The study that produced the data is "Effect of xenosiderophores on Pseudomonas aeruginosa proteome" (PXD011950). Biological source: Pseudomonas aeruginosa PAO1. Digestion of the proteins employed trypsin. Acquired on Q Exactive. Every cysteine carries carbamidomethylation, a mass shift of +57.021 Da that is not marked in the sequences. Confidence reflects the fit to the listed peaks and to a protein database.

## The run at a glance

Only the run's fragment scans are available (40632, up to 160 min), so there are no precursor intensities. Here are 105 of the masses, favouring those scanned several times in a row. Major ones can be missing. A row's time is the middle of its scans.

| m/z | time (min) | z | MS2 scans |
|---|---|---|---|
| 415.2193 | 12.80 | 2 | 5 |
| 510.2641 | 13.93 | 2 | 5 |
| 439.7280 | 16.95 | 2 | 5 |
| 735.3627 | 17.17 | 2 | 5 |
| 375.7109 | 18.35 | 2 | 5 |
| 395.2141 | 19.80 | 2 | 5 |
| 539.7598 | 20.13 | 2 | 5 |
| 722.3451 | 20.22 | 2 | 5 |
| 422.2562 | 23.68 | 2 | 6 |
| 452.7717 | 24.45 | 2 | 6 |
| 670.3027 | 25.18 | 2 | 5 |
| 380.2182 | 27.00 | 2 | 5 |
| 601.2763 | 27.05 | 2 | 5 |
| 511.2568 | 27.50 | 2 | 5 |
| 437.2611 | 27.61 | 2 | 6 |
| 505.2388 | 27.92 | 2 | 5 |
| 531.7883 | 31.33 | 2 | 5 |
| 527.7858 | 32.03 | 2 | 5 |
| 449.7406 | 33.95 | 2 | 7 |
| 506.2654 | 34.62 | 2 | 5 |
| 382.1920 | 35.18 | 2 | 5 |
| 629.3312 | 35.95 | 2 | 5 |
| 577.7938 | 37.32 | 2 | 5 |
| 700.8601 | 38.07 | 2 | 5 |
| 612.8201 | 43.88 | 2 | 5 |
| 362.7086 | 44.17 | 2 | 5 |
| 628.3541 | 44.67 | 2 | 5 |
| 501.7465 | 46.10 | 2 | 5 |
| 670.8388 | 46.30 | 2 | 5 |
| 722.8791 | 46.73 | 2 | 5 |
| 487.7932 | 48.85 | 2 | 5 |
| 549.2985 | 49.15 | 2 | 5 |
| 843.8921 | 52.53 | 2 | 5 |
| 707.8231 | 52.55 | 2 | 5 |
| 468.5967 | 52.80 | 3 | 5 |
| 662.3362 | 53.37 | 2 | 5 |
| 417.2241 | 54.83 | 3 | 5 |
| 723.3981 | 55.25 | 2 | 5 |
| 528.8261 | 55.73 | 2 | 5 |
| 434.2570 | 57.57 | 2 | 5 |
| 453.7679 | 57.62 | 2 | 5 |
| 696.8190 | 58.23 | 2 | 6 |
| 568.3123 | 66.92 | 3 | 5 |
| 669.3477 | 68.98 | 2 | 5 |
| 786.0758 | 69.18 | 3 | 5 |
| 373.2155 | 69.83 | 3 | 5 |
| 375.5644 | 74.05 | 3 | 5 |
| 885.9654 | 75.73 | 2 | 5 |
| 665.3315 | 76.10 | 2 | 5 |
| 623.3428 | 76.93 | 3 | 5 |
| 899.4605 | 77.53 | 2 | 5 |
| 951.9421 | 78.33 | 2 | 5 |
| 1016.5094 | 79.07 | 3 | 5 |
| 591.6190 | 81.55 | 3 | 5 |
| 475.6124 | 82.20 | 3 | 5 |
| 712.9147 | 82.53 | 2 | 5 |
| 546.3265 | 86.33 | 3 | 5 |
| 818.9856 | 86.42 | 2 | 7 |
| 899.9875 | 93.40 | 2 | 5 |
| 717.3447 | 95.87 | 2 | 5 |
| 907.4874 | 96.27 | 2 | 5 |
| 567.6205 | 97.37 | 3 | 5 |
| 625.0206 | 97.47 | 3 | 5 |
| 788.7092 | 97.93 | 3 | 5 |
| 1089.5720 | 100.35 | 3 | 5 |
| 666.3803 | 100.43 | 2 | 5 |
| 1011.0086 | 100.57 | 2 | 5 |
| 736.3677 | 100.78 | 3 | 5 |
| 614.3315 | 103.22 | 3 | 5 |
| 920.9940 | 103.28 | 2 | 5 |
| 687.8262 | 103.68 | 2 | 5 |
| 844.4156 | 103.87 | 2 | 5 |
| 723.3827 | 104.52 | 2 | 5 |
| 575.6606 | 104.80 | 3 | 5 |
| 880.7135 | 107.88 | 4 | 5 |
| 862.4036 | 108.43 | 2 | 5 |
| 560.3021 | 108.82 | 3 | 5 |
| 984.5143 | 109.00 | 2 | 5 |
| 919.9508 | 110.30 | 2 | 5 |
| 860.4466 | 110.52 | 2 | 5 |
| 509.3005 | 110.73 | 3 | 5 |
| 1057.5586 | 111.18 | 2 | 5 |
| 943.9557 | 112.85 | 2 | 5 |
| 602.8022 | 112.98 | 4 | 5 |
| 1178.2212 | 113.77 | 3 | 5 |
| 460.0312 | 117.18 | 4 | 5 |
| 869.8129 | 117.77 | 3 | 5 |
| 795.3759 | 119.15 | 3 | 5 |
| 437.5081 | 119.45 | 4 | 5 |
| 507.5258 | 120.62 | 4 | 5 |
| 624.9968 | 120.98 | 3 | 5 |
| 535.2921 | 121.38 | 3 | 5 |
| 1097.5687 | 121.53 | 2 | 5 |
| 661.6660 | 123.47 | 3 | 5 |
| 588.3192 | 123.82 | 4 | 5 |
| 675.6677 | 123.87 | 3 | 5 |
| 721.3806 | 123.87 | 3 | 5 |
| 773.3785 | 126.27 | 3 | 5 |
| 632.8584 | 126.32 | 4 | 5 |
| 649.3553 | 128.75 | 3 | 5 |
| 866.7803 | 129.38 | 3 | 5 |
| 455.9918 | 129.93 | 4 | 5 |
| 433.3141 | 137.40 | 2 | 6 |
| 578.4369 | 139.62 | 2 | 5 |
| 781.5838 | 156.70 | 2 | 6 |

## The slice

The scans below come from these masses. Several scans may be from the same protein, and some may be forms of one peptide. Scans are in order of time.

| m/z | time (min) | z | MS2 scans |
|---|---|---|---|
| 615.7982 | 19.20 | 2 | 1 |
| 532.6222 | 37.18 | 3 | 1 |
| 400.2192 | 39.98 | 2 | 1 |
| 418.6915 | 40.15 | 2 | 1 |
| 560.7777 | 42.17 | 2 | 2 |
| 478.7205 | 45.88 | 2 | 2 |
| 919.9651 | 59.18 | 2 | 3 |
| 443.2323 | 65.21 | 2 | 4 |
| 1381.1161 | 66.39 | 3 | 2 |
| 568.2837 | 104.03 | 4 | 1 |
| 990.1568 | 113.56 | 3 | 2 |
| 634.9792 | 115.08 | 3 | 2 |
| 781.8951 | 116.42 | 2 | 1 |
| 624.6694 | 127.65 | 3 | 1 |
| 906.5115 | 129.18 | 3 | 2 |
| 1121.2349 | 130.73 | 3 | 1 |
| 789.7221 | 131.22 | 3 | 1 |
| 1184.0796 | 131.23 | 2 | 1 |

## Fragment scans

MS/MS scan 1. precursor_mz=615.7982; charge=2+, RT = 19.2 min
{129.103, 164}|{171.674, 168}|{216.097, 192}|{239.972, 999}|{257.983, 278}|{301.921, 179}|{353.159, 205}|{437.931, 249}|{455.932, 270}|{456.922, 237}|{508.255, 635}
Fragment assignments: 508.255 -> y9++, 216.097 -> b2, 353.159 -> b3, 129.103 -> y1-H2O
Putative IDs:
* SQHANKDTAMK (confidence 0.60)
Source protein: Peptide chain release factor 2 (prfB, E1JGJ8), if the peptide is right

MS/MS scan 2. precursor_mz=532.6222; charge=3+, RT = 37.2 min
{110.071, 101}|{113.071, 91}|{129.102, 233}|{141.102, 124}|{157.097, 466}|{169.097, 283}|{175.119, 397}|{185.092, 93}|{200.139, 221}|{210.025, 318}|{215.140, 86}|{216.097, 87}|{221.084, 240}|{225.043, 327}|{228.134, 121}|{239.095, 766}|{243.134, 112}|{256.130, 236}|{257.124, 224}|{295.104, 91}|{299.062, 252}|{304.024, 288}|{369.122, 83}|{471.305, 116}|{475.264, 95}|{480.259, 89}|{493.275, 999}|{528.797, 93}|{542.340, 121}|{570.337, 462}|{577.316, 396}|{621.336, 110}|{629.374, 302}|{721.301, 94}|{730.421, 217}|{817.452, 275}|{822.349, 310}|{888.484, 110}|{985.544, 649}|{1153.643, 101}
Fragment assignments: 175.119 -> y1, 471.305 -> y4, 542.340 -> y5, 629.374 -> y6, 730.421 -> y7, 817.452 -> y8, 888.484 -> y9, 985.544 -> y10, 493.275 -> y10++, 528.797 -> y11++, 1153.643 -> y12, 577.316 -> y12++, 157.097 -> b2, 228.134 -> b3, 129.102 -> a2, 200.139 -> a3, 141.102 -> internal PA-CO, 169.097 -> internal PA, 185.092 -> internal SP, 216.097 -> internal GAS, 256.130 -> internal ASP, 257.124 -> internal GAGA
Putative IDs:
* VGAGASPAPASTSAAPKR (confidence 0.99)
Source protein: Protein-glutamate methylesterase/protein-glutamine glutaminase 1 (cheB1, O87125)

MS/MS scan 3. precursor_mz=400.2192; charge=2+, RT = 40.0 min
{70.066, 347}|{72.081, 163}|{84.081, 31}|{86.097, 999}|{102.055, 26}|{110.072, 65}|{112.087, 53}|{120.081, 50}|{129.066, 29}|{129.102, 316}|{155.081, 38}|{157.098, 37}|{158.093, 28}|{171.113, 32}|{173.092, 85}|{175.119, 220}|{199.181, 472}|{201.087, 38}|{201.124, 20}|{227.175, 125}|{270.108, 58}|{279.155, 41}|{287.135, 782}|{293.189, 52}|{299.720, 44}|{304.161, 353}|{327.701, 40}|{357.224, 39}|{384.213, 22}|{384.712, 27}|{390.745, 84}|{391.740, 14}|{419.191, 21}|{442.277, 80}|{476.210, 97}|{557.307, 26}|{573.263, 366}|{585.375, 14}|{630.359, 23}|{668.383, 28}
Fragment assignments: 175.119 -> y1, 304.161 -> y2, 419.191 -> y3, 476.210 -> y4, 573.263 -> y5, 287.135 -> y5++, 227.175 -> b2, 158.093 -> y1-NH3, 199.181 -> a2, 155.081 -> internal PG, 270.108 -> internal PGD, 70.066 -> imm. P, 86.097 -> imm. L/I, 102.055 -> imm. E, 112.087 -> imm. R-NH3
Putative IDs:
* ILPGDER (confidence 0.95)
Source protein: Protein-glutamate methylesterase/protein-glutamine glutaminase 1 (cheB1, O87125)

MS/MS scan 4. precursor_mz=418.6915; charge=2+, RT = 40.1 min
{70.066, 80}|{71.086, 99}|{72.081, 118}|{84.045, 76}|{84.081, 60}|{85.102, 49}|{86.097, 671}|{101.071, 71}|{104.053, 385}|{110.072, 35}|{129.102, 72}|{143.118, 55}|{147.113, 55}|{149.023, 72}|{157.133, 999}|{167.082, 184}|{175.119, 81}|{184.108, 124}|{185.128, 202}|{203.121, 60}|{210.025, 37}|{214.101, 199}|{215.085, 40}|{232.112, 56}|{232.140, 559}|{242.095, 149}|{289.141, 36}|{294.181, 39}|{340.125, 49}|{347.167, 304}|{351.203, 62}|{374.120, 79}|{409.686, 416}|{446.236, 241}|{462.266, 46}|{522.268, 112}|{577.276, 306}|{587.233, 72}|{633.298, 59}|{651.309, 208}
Fragment assignments: 175.119 -> y1, 232.140 -> y2, 347.167 -> y3, 446.236 -> y4, 577.276 -> y5, 289.141 -> y5++, 242.095 -> b2-H2O, 374.120 -> b3-NH3, 587.233 -> b5-H2O, 101.071 -> a1, 232.112 -> a2, 409.686 -> prec-H2O++, 72.081 -> imm. V, 84.045 -> imm. Q-NH3, 104.053 -> imm. M
Putative IDs:
* QMMVDGR (confidence 0.99)
Source protein: Protein-glutamate methylesterase/protein-glutamine glutaminase 1 (cheB1, O87125)

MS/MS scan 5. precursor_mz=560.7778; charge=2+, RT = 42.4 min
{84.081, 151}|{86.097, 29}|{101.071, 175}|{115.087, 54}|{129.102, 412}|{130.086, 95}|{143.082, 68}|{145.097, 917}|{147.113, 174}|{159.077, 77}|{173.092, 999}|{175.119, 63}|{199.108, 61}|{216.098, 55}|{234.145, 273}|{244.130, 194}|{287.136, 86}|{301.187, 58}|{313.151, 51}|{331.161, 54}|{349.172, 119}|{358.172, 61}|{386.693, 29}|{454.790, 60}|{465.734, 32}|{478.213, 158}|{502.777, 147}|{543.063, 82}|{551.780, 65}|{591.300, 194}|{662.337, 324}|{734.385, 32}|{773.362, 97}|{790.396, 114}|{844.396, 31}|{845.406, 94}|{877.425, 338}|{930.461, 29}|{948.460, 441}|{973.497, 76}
Fragment assignments: 147.113 -> y1, 234.145 -> y2, 349.172 -> y3, 478.213 -> y4, 591.300 -> y5, 662.337 -> y6, 790.396 -> y7, 877.425 -> y8, 948.460 -> y9, 173.092 -> b2, 244.130 -> b3, 331.161 -> b4, 129.102 -> y1-H2O, 130.086 -> y1-NH3, 773.362 -> y7-NH3, 386.693 -> y7-H2O++, 930.461 -> y9-H2O, 465.734 -> y9-H2O++, 313.151 -> b4-H2O, 145.097 -> a2, 115.087 -> internal AA-CO, 143.082 -> internal AA, 159.077 -> internal AS, 216.098 -> internal SQ, 287.136 -> internal ASQ, 358.172 -> internal AASQ, 84.081 -> imm. K-NH3, 86.097 -> imm. L/I, 101.071 -> imm. Q
Putative IDs:
* TAASQALEDSK (confidence 0.99)
Source protein: Peptide chain release factor 2 (prfB, E1JGJ8)

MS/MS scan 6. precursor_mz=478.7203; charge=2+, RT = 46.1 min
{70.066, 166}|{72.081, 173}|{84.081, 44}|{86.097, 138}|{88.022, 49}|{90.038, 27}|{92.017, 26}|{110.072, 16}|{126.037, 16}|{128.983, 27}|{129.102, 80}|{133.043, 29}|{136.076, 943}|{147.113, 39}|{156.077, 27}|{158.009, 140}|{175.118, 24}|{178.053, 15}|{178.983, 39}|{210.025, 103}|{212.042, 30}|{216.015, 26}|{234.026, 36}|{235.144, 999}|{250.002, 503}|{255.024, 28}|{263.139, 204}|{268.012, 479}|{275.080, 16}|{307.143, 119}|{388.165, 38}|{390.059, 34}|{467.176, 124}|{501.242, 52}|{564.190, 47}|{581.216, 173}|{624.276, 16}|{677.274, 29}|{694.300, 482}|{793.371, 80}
Fragment assignments: no ion series assigned
Putative IDs: unidentified

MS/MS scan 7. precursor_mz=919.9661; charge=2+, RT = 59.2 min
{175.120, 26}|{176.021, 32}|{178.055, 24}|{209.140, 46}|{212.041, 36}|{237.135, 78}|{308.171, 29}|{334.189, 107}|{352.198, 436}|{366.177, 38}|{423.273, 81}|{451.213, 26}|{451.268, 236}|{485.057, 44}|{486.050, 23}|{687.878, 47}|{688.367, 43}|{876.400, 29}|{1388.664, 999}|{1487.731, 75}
Fragment assignments: 175.120 -> y1, 876.400 -> y7, 1388.664 -> y12, 1487.731 -> y13, 352.198 -> b3, 451.268 -> b4, 334.189 -> b3-H2O, 423.273 -> a4, 209.140 -> internal HV-CO, 237.135 -> internal HV
Putative IDs:
* ITHVPTNTVVACQNER (confidence 0.90)
Source protein: Peptide chain release factor 2 (prfB, E1JGJ8)

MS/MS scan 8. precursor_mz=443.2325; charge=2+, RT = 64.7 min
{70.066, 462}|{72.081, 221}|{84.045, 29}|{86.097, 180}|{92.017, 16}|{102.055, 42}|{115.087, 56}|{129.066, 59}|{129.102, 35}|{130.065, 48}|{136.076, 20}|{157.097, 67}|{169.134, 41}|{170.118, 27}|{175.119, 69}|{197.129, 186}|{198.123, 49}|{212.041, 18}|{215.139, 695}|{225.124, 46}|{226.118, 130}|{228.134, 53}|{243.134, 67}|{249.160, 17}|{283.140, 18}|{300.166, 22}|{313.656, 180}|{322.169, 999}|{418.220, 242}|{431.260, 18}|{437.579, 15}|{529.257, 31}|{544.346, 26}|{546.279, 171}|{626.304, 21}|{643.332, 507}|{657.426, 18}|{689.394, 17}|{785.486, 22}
Fragment assignments: 175.119 -> y1, 418.220 -> y3, 546.279 -> y4, 643.332 -> y5, 322.169 -> y5++, 243.134 -> b2, 529.257 -> y4-NH3, 626.304 -> y5-NH3, 313.656 -> y5-NH3++, 225.124 -> b2-H2O, 102.055 -> a1, 215.139 -> a2, 198.123 -> internal PQ-CO, 226.118 -> internal PQ, 283.140 -> internal PQG, 70.066 -> imm. P, 84.045 -> imm. E-H2O, 86.097 -> imm. L/I
Putative IDs:
* EIPQGWR (confidence 0.98)
Source protein: MbtH-like domain-containing protein (PA2412, Q9I169)

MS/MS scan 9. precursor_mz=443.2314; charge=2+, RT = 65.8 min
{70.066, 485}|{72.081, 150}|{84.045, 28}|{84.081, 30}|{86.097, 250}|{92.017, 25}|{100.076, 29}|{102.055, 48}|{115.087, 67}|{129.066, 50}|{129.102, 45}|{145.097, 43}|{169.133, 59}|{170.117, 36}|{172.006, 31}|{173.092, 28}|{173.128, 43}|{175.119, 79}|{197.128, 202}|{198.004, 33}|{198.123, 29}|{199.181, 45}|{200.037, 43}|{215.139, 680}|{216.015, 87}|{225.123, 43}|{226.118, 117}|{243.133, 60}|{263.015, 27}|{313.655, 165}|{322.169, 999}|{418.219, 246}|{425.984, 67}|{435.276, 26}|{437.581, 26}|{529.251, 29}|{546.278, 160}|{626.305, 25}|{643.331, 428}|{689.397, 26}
Same precursor as scan 8. The peaks in common include that scan's b2, y1, y3, y4, y5 and y5++.
Fragment assignments: 175.119 -> y1, 418.219 -> y3, 546.278 -> y4, 643.331 -> y5, 322.169 -> y5++, 243.133 -> b2, 529.251 -> y4-NH3, 626.305 -> y5-NH3, 313.655 -> y5-NH3++, 225.123 -> b2-H2O, 102.055 -> a1, 215.139 -> a2, 198.123 -> internal PQ-CO, 226.118 -> internal PQ, 70.066 -> imm. P, 84.045 -> imm. E-H2O, 86.097 -> imm. L/I
Putative IDs:
* EIPQGWR (confidence 0.95)
Source protein: MbtH-like domain-containing protein (PA2412, Q9I169)

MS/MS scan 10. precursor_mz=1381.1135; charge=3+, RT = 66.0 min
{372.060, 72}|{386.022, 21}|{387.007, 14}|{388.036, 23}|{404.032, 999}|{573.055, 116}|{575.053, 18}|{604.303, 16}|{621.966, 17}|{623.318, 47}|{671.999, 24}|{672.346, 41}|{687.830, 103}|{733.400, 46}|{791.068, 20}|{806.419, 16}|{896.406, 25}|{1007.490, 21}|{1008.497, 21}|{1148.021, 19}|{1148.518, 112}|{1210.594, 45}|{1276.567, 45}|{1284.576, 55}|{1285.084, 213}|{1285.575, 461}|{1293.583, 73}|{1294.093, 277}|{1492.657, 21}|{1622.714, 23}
Fragment assignments: no ion series assigned
Putative IDs: not identified

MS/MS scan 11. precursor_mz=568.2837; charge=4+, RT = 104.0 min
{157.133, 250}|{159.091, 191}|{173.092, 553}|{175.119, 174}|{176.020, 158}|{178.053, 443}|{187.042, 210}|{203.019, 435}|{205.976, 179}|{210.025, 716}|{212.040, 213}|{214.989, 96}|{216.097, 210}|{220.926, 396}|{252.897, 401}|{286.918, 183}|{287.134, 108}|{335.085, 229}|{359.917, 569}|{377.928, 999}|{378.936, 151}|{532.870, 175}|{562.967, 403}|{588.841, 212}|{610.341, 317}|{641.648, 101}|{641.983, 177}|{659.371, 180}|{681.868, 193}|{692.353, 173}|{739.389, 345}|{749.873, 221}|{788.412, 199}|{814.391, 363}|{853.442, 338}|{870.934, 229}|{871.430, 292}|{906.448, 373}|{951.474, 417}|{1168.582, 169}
Fragment assignments: 175.119 -> y1, 610.341 -> y5, 853.442 -> y7, 1168.582 -> y10, 692.353 -> y12++, 749.873 -> y13++, 814.391 -> y14++, 870.934 -> y15++, 906.448 -> y16++, 173.092 -> b2, 287.134 -> internal ASQ, 159.091 -> imm. W, 871.430 -> y15++ M+1
Putative IDs:
* TAASQALEDSKSDIGWGHQIR (confidence 0.99)
Source protein: Peptide chain release factor 2 (prfB, E1JGJ8)

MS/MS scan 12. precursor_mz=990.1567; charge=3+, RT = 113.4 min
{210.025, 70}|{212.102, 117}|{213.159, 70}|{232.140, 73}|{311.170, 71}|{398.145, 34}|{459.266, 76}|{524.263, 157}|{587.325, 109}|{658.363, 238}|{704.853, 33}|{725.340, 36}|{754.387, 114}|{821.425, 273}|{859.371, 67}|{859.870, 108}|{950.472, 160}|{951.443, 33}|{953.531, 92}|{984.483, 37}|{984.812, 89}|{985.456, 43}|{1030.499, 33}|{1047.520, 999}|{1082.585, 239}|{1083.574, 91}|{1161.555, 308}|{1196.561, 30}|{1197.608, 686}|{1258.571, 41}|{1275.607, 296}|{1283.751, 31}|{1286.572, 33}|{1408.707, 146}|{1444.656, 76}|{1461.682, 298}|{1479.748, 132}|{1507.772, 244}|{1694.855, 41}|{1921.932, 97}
Fragment assignments: 232.140 -> y2, 459.266 -> y4, 587.325 -> y5, 658.363 -> y6, 821.425 -> y7, 950.472 -> y8, 1047.520 -> y9, 524.263 -> y9++, 1161.555 -> y10, 1275.607 -> y11, 1461.682 -> y12, 213.159 -> b2, 953.531 -> b8, 1082.585 -> b9, 1197.608 -> b10, 1408.707 -> b12, 704.853 -> b12++, 1507.772 -> b13, 754.387 -> b13++, 1921.932 -> b16, 1030.499 -> y9-NH3, 1258.571 -> y11-NH3, 1444.656 -> y12-NH3, 984.483 -> prec-NH3+++, 212.102 -> internal PN, 311.170 -> internal PNV, 725.340 -> internal PNVWNN, 984.812 -> prec-NH3+++ M+1
Putative IDs:
* LVEVNRELEDPNVWNNPEYAQNLGR (confidence 0.99)
Source protein: Peptide chain release factor 2 (prfB, E1JGJ8)

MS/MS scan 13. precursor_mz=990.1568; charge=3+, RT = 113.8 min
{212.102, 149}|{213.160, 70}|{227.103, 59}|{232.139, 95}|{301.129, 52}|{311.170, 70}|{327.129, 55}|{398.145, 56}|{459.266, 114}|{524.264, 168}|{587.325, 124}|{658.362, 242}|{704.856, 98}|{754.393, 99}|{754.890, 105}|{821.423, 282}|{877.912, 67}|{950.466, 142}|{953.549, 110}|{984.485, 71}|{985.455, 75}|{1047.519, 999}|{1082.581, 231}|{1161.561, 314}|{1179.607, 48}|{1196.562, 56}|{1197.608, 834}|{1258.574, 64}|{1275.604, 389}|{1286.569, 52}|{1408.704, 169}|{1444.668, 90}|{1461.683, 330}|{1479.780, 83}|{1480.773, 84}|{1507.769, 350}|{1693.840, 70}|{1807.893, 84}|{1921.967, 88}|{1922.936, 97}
The same precursor as scan 12 and at about the same time. Shared peaks include that scan's y6, y7, y8, y9, y9++, y10, y11 and y12.
Fragment assignments: 232.139 -> y2, 459.266 -> y4, 587.325 -> y5, 658.362 -> y6, 821.423 -> y7, 950.466 -> y8, 1047.519 -> y9, 524.264 -> y9++, 1161.561 -> y10, 1275.604 -> y11, 1461.683 -> y12, 213.160 -> b2, 1082.581 -> b9, 1197.608 -> b10, 1408.704 -> b12, 704.856 -> b12++, 1507.769 -> b13, 754.393 -> b13++, 1693.840 -> b14, 1807.893 -> b15, 1258.574 -> y11-NH3, 1444.668 -> y12-NH3, 877.912 -> y15-NH3++, 1179.607 -> b10-H2O, 1479.780 -> a13, 984.485 -> prec-NH3+++, 212.102 -> internal PN, 227.103 -> internal PE, 301.129 -> internal WN, 311.170 -> internal PNV, 327.129 -> internal DPN, 754.890 -> b13++ M+1, 1480.773 -> a13 M+1
Putative IDs:
* LVEVNRELEDPNVWNNPEYAQNLGR (confidence 0.99)
Source protein: Peptide chain release factor 2 (prfB, E1JGJ8)

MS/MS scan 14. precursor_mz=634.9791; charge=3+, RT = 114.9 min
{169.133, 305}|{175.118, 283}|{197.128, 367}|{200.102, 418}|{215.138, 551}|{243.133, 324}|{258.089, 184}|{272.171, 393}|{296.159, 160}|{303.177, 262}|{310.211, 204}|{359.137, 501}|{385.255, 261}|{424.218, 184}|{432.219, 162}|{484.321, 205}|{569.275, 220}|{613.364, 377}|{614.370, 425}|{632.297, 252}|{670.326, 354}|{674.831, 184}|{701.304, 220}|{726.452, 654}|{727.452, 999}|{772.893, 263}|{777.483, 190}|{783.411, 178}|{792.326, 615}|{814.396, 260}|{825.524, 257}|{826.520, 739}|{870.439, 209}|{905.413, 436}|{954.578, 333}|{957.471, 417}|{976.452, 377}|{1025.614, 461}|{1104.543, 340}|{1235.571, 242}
Fragment assignments: 175.118 -> y1, 303.177 -> y3, 432.219 -> y4, 569.275 -> y5, 670.326 -> y6, 783.411 -> y7, 870.439 -> y8, 957.471 -> y9, 1104.543 -> y10, 1235.571 -> y11, 674.831 -> y12++, 772.893 -> y14++, 258.089 -> b2, 359.137 -> b3, 296.159 -> internal PTP, 310.211 -> internal PVL
Putative IDs:
* CPTPVLMFSSLTHEGAR (confidence 0.99)
Source protein: Protein-glutamate methylesterase/protein-glutamine glutaminase 1 (cheB1, O87125)
Looks chimeric with: QAGSEEVLLALCEEAQR (3+, m/z 634.98): 200.102 -> b2, 632.297 -> y5, 701.304 -> b7, 792.326 -> y6, 814.396 -> b8, 905.413 -> y7, 976.452 -> y8

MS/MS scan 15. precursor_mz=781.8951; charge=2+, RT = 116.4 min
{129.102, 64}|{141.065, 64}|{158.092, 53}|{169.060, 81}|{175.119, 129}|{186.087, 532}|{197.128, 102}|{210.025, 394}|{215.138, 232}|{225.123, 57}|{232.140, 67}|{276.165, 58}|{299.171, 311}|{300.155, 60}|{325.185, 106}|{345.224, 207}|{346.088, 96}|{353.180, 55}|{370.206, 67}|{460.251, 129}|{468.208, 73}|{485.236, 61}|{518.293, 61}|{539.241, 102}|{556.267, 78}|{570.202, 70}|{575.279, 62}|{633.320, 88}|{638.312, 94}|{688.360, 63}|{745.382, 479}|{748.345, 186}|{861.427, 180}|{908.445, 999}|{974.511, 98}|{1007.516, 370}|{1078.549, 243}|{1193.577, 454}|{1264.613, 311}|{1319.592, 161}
Fragment assignments: 175.119 -> y1, 232.140 -> y2, 345.224 -> y3, 460.251 -> y4, 575.279 -> y5, 688.360 -> y6, 745.382 -> y7, 908.445 -> y8, 1007.516 -> y9, 1078.549 -> y10, 1193.577 -> y11, 1264.613 -> y12, 186.087 -> b2, 299.171 -> b3, 370.206 -> b4, 485.236 -> b5, 556.267 -> b6, 169.060 -> b2-NH3, 353.180 -> b4-NH3, 468.208 -> b5-NH3, 539.241 -> b6-NH3, 638.312 -> b7-NH3, 158.092 -> a2, 300.155 -> internal LAD
Putative IDs:
* ANLADAVYGLDDIGR (confidence 0.99)
Source protein: Protein-glutamate methylesterase/protein-glutamine glutaminase 1 (cheB1, O87125)

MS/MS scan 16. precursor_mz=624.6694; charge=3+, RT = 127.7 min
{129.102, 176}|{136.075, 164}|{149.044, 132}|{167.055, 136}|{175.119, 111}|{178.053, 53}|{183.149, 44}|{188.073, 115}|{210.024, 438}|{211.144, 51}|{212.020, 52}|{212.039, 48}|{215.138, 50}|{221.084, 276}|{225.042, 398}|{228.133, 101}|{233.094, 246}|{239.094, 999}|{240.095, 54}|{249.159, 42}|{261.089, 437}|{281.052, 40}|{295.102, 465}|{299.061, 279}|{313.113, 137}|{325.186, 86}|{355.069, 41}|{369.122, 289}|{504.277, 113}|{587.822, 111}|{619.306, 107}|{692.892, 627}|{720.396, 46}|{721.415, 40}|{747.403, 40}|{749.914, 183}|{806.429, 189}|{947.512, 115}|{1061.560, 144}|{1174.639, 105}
Fragment assignments: 175.119 -> y1, 504.277 -> y4, 619.306 -> y5, 747.403 -> y6, 947.512 -> y8, 1061.560 -> y9, 1174.639 -> y10, 587.822 -> y10++, 692.892 -> y12++, 749.914 -> y13++, 261.089 -> b2, 233.094 -> a2, 325.186 -> internal INP
Putative IDs:
* MEINPILNSIKDLSER (confidence 0.99)
Source protein: Peptide chain release factor 2 (prfB, E1JGJ8)

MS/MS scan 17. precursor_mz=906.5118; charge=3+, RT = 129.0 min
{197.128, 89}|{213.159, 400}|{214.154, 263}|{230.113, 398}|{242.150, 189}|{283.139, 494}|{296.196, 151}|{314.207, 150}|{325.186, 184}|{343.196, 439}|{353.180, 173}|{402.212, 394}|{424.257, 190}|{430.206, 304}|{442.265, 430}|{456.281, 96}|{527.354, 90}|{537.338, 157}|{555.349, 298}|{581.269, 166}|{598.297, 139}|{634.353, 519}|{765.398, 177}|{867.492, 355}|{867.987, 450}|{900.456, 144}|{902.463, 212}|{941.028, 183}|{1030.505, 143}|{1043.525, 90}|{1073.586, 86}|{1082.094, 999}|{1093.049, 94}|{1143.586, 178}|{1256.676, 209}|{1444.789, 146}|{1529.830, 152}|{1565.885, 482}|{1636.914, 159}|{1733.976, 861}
Fragment assignments: 634.353 -> y6, 765.398 -> y7, 902.463 -> y8, 1030.505 -> y9, 1143.586 -> y10, 1256.676 -> y11, 1565.885 -> y14, 1636.914 -> y15, 1733.976 -> y16, 867.492 -> y16++, 941.028 -> y17++, 1082.094 -> y20++, 213.159 -> b2, 314.207 -> b3, 442.265 -> b4, 555.349 -> b5, 1073.586 -> y20-NH3++, 296.196 -> b3-H2O, 424.257 -> b4-H2O, 537.338 -> b5-H2O, 527.354 -> a5, 214.154 -> internal QL-CO, 230.113 -> internal TQ, 242.150 -> internal QL, 283.139 -> internal PAN, 325.186 -> internal LTQ-H2O, 343.196 -> internal LTQ, 430.206 -> internal PANF, 456.281 -> internal LTQL, 598.297 -> internal PANFPA, 867.987 -> y16++ M+1
Putative IDs:
* VLTQLPANFPAPLVLIQHMPAAFTK (confidence 0.99)
Source protein: Protein-glutamate methylesterase/protein-glutamine glutaminase 1 (cheB1, O87125)

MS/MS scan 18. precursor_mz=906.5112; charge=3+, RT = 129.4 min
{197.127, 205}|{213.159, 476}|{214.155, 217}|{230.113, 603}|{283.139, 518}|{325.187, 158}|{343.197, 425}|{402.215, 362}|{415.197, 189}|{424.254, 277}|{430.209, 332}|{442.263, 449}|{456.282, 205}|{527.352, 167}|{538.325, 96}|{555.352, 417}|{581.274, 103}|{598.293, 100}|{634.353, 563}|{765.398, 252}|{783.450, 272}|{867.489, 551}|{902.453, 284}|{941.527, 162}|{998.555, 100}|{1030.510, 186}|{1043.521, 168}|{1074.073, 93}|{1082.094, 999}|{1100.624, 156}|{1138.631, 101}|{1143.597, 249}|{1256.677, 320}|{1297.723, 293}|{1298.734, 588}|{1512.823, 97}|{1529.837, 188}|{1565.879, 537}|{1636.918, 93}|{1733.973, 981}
Same precursor as scan 17 and at about the same time. Shared peaks include scan 17's y9, y10, y11, y14, y15, y16, y16++ and y20++.
Fragment assignments: 634.353 -> y6, 765.398 -> y7, 902.453 -> y8, 1030.510 -> y9, 1143.597 -> y10, 1256.677 -> y11, 1565.879 -> y14, 783.450 -> y14++, 1636.918 -> y15, 1733.973 -> y16, 867.489 -> y16++, 1082.094 -> y20++, 1138.631 -> y21++, 213.159 -> b2, 442.263 -> b4, 555.352 -> b5, 424.254 -> b4-H2O, 538.325 -> b5-NH3, 527.352 -> a5, 230.113 -> internal TQ, 283.139 -> internal PAN, 325.187 -> internal LTQ-H2O, 343.197 -> internal LTQ, 430.209 -> internal PANF, 456.282 -> internal LTQL, 598.293 -> internal PANFPA
Putative IDs:
* VLTQLPANFPAPLVLIQHMPAAFTK (confidence 0.99)
Source protein: Protein-glutamate methylesterase/protein-glutamine glutaminase 1 (cheB1, O87125)

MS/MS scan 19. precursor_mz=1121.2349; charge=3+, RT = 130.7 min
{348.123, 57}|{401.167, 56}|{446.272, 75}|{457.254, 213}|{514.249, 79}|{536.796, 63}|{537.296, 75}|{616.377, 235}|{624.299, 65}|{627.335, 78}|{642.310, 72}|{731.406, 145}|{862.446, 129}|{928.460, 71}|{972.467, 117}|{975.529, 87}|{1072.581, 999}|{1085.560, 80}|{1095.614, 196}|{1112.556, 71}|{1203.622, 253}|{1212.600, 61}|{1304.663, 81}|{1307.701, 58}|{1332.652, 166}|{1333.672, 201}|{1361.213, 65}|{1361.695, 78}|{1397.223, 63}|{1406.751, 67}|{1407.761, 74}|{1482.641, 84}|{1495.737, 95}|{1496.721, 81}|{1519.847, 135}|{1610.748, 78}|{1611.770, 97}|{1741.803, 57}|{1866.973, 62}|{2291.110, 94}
Fragment assignments: 446.272 -> y4, 616.377 -> y6, 731.406 -> y7, 862.446 -> y8, 975.529 -> y9, 1072.581 -> y10, 536.796 -> y10++, 1203.622 -> y11, 1332.652 -> y12, 1495.737 -> y13, 1610.748 -> y14, 1741.803 -> y15, 642.310 -> b6, 1095.614 -> b10, 1307.701 -> b12, 1406.751 -> b13, 1519.847 -> b14, 1866.973 -> b17, 624.299 -> b6-H2O, 348.123 -> internal TMD, 537.296 -> y10++ M+1, 1407.761 -> b13 M+1
Putative IDs:
* EAIEQALALRPDVITMDYEMPLMDGITAVR (confidence 0.99)
Source protein: Protein-glutamate methylesterase/protein-glutamine glutaminase 1 (cheB1, O87125)

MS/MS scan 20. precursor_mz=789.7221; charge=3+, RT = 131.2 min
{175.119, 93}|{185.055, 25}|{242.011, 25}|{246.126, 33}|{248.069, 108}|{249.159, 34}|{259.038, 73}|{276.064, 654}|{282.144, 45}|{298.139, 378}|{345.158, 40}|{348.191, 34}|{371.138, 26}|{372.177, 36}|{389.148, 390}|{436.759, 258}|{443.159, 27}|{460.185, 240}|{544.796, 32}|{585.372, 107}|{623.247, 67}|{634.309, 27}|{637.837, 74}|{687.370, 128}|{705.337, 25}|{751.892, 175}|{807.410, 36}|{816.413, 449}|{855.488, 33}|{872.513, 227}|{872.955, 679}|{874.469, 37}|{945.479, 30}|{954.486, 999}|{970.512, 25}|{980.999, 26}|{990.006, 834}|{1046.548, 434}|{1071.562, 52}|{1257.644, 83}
Fragment assignments: 175.119 -> y1, 585.372 -> y5, 872.513 -> y7, 436.759 -> y7++, 544.796 -> y9++, 637.837 -> y10++, 687.370 -> y11++, 751.892 -> y12++, 816.413 -> y13++, 872.955 -> y14++, 954.486 -> y15++, 990.006 -> y16++, 1046.548 -> y17++, 276.064 -> b2, 389.148 -> b3, 460.185 -> b4, 623.247 -> b5, 855.488 -> y7-NH3, 970.512 -> y8-NH3, 1071.562 -> y9-NH3, 1257.644 -> y10-NH3, 807.410 -> y13-H2O++, 945.479 -> y15-H2O++, 980.999 -> y16-H2O++, 371.138 -> b3-H2O, 248.069 -> a2, 345.158 -> internal CLA, 348.191 -> internal LAY, 372.177 -> internal IEE
Putative IDs:
* DCLAYIEEVWTDMRPLSLR (confidence 0.99)
Source protein: MbtH-like domain-containing protein (PA2412, Q9I169)

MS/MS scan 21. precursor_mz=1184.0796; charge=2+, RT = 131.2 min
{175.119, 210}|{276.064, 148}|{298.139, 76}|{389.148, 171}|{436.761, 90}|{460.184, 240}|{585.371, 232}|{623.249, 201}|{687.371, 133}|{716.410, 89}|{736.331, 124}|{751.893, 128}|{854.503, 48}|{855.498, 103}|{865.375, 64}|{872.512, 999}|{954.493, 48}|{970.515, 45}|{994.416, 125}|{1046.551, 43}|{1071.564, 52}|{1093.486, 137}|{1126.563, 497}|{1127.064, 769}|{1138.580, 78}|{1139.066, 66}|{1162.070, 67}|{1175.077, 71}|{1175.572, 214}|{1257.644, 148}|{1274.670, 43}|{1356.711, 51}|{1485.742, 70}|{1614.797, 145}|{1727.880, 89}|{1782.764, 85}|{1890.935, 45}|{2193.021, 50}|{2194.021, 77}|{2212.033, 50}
Same neutral mass as scan 20, in a different charge state and at about the same time. The peaks in common include that scan's b5, y1, y5, y7, y11++, y12++, y15++ and y17++.
Fragment assignments: 175.119 -> y1, 585.371 -> y5, 872.512 -> y7, 1274.670 -> y10, 687.371 -> y11++, 751.893 -> y12++, 954.493 -> y15++, 1046.551 -> y17++, 1126.563 -> y18++, 276.064 -> b2, 389.148 -> b3, 460.184 -> b4, 623.249 -> b5, 736.331 -> b6, 865.375 -> b7, 994.416 -> b8, 1093.486 -> b9, 2193.021 -> b18, 854.503 -> y7-H2O, 970.515 -> y8-NH3, 1071.564 -> y9-NH3, 1257.644 -> y10-NH3, 1356.711 -> y11-NH3, 1485.742 -> y12-NH3, 1614.797 -> y13-NH3, 1727.880 -> y14-NH3, 1890.935 -> y15-NH3, 1175.077 -> prec-H2O++, 1175.572 -> prec-NH3++, 1127.064 -> y18++ M+1, 2194.021 -> b18 M+1
Putative IDs:
* DCLAYIEEVWTDMRPLSLR (confidence 0.99)
Source protein: MbtH-like domain-containing protein (PA2412, Q9I169)

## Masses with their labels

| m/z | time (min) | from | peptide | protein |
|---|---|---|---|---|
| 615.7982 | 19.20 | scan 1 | SQHANKDTAMK (uncertain) | prfB, if the peptide is right |
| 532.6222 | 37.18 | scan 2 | VGAGASPAPASTSAAPKR | cheB1 |
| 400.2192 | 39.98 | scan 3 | ILPGDER | cheB1 |
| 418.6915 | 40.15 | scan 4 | QMMVDGR | cheB1 |
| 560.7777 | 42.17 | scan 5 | TAASQALEDSK | prfB |
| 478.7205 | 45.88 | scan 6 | no label | - |
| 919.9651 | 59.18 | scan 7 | ITHVPTNTVVACQNER | prfB |
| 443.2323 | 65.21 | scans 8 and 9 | EIPQGWR | MbtH-like domain-containing protein (Q9I169) |
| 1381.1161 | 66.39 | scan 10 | no label | - |
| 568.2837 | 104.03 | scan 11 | TAASQALEDSKSDIGWGHQIR | prfB |
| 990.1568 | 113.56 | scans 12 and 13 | LVEVNRELEDPNVWNNPEYAQNLGR | prfB |
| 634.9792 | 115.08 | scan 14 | CPTPVLMFSSLTHEGAR | cheB1 |
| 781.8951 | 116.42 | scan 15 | ANLADAVYGLDDIGR | cheB1 |
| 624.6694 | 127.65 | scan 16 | MEINPILNSIKDLSER | prfB |
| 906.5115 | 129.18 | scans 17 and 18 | VLTQLPANFPAPLVLIQHMPAAFTK | cheB1 |
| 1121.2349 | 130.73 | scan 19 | EAIEQALALRPDVITMDYEMPLMDGITAVR | cheB1 |
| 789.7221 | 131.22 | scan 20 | DCLAYIEEVWTDMRPLSLR | MbtH-like domain-containing protein (Q9I169) |
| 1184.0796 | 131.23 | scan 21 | DCLAYIEEVWTDMRPLSLR | MbtH-like domain-containing protein (Q9I169) |

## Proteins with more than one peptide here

- Scans 2, 3, 4, 14, 15, 17, 18 and 19: 7 peptides of Protein-glutamate methylesterase/protein-glutamine glutaminase 1 (cheB1, O87125). These scans cover residues 39-68, 74-90, 164-181, 202-226, 262-268, 273-279 and 347-361 of its 368 residues.
- Scans 5, 7, 11, 12, 13 and 16: 5 peptides of Peptide chain release factor 2 (prfB, E1JGJ8). These scans cover residues 1-16, 33-57, 262-277 and 303-323 of its 364 residues. Scan 1 may belong here too.
- Scans 8, 9, 20 and 21: 2 peptides of MbtH-like domain-containing protein (PA2412, Q9I169). These scans cover residues 30-36 and 46-64 of its 72 residues.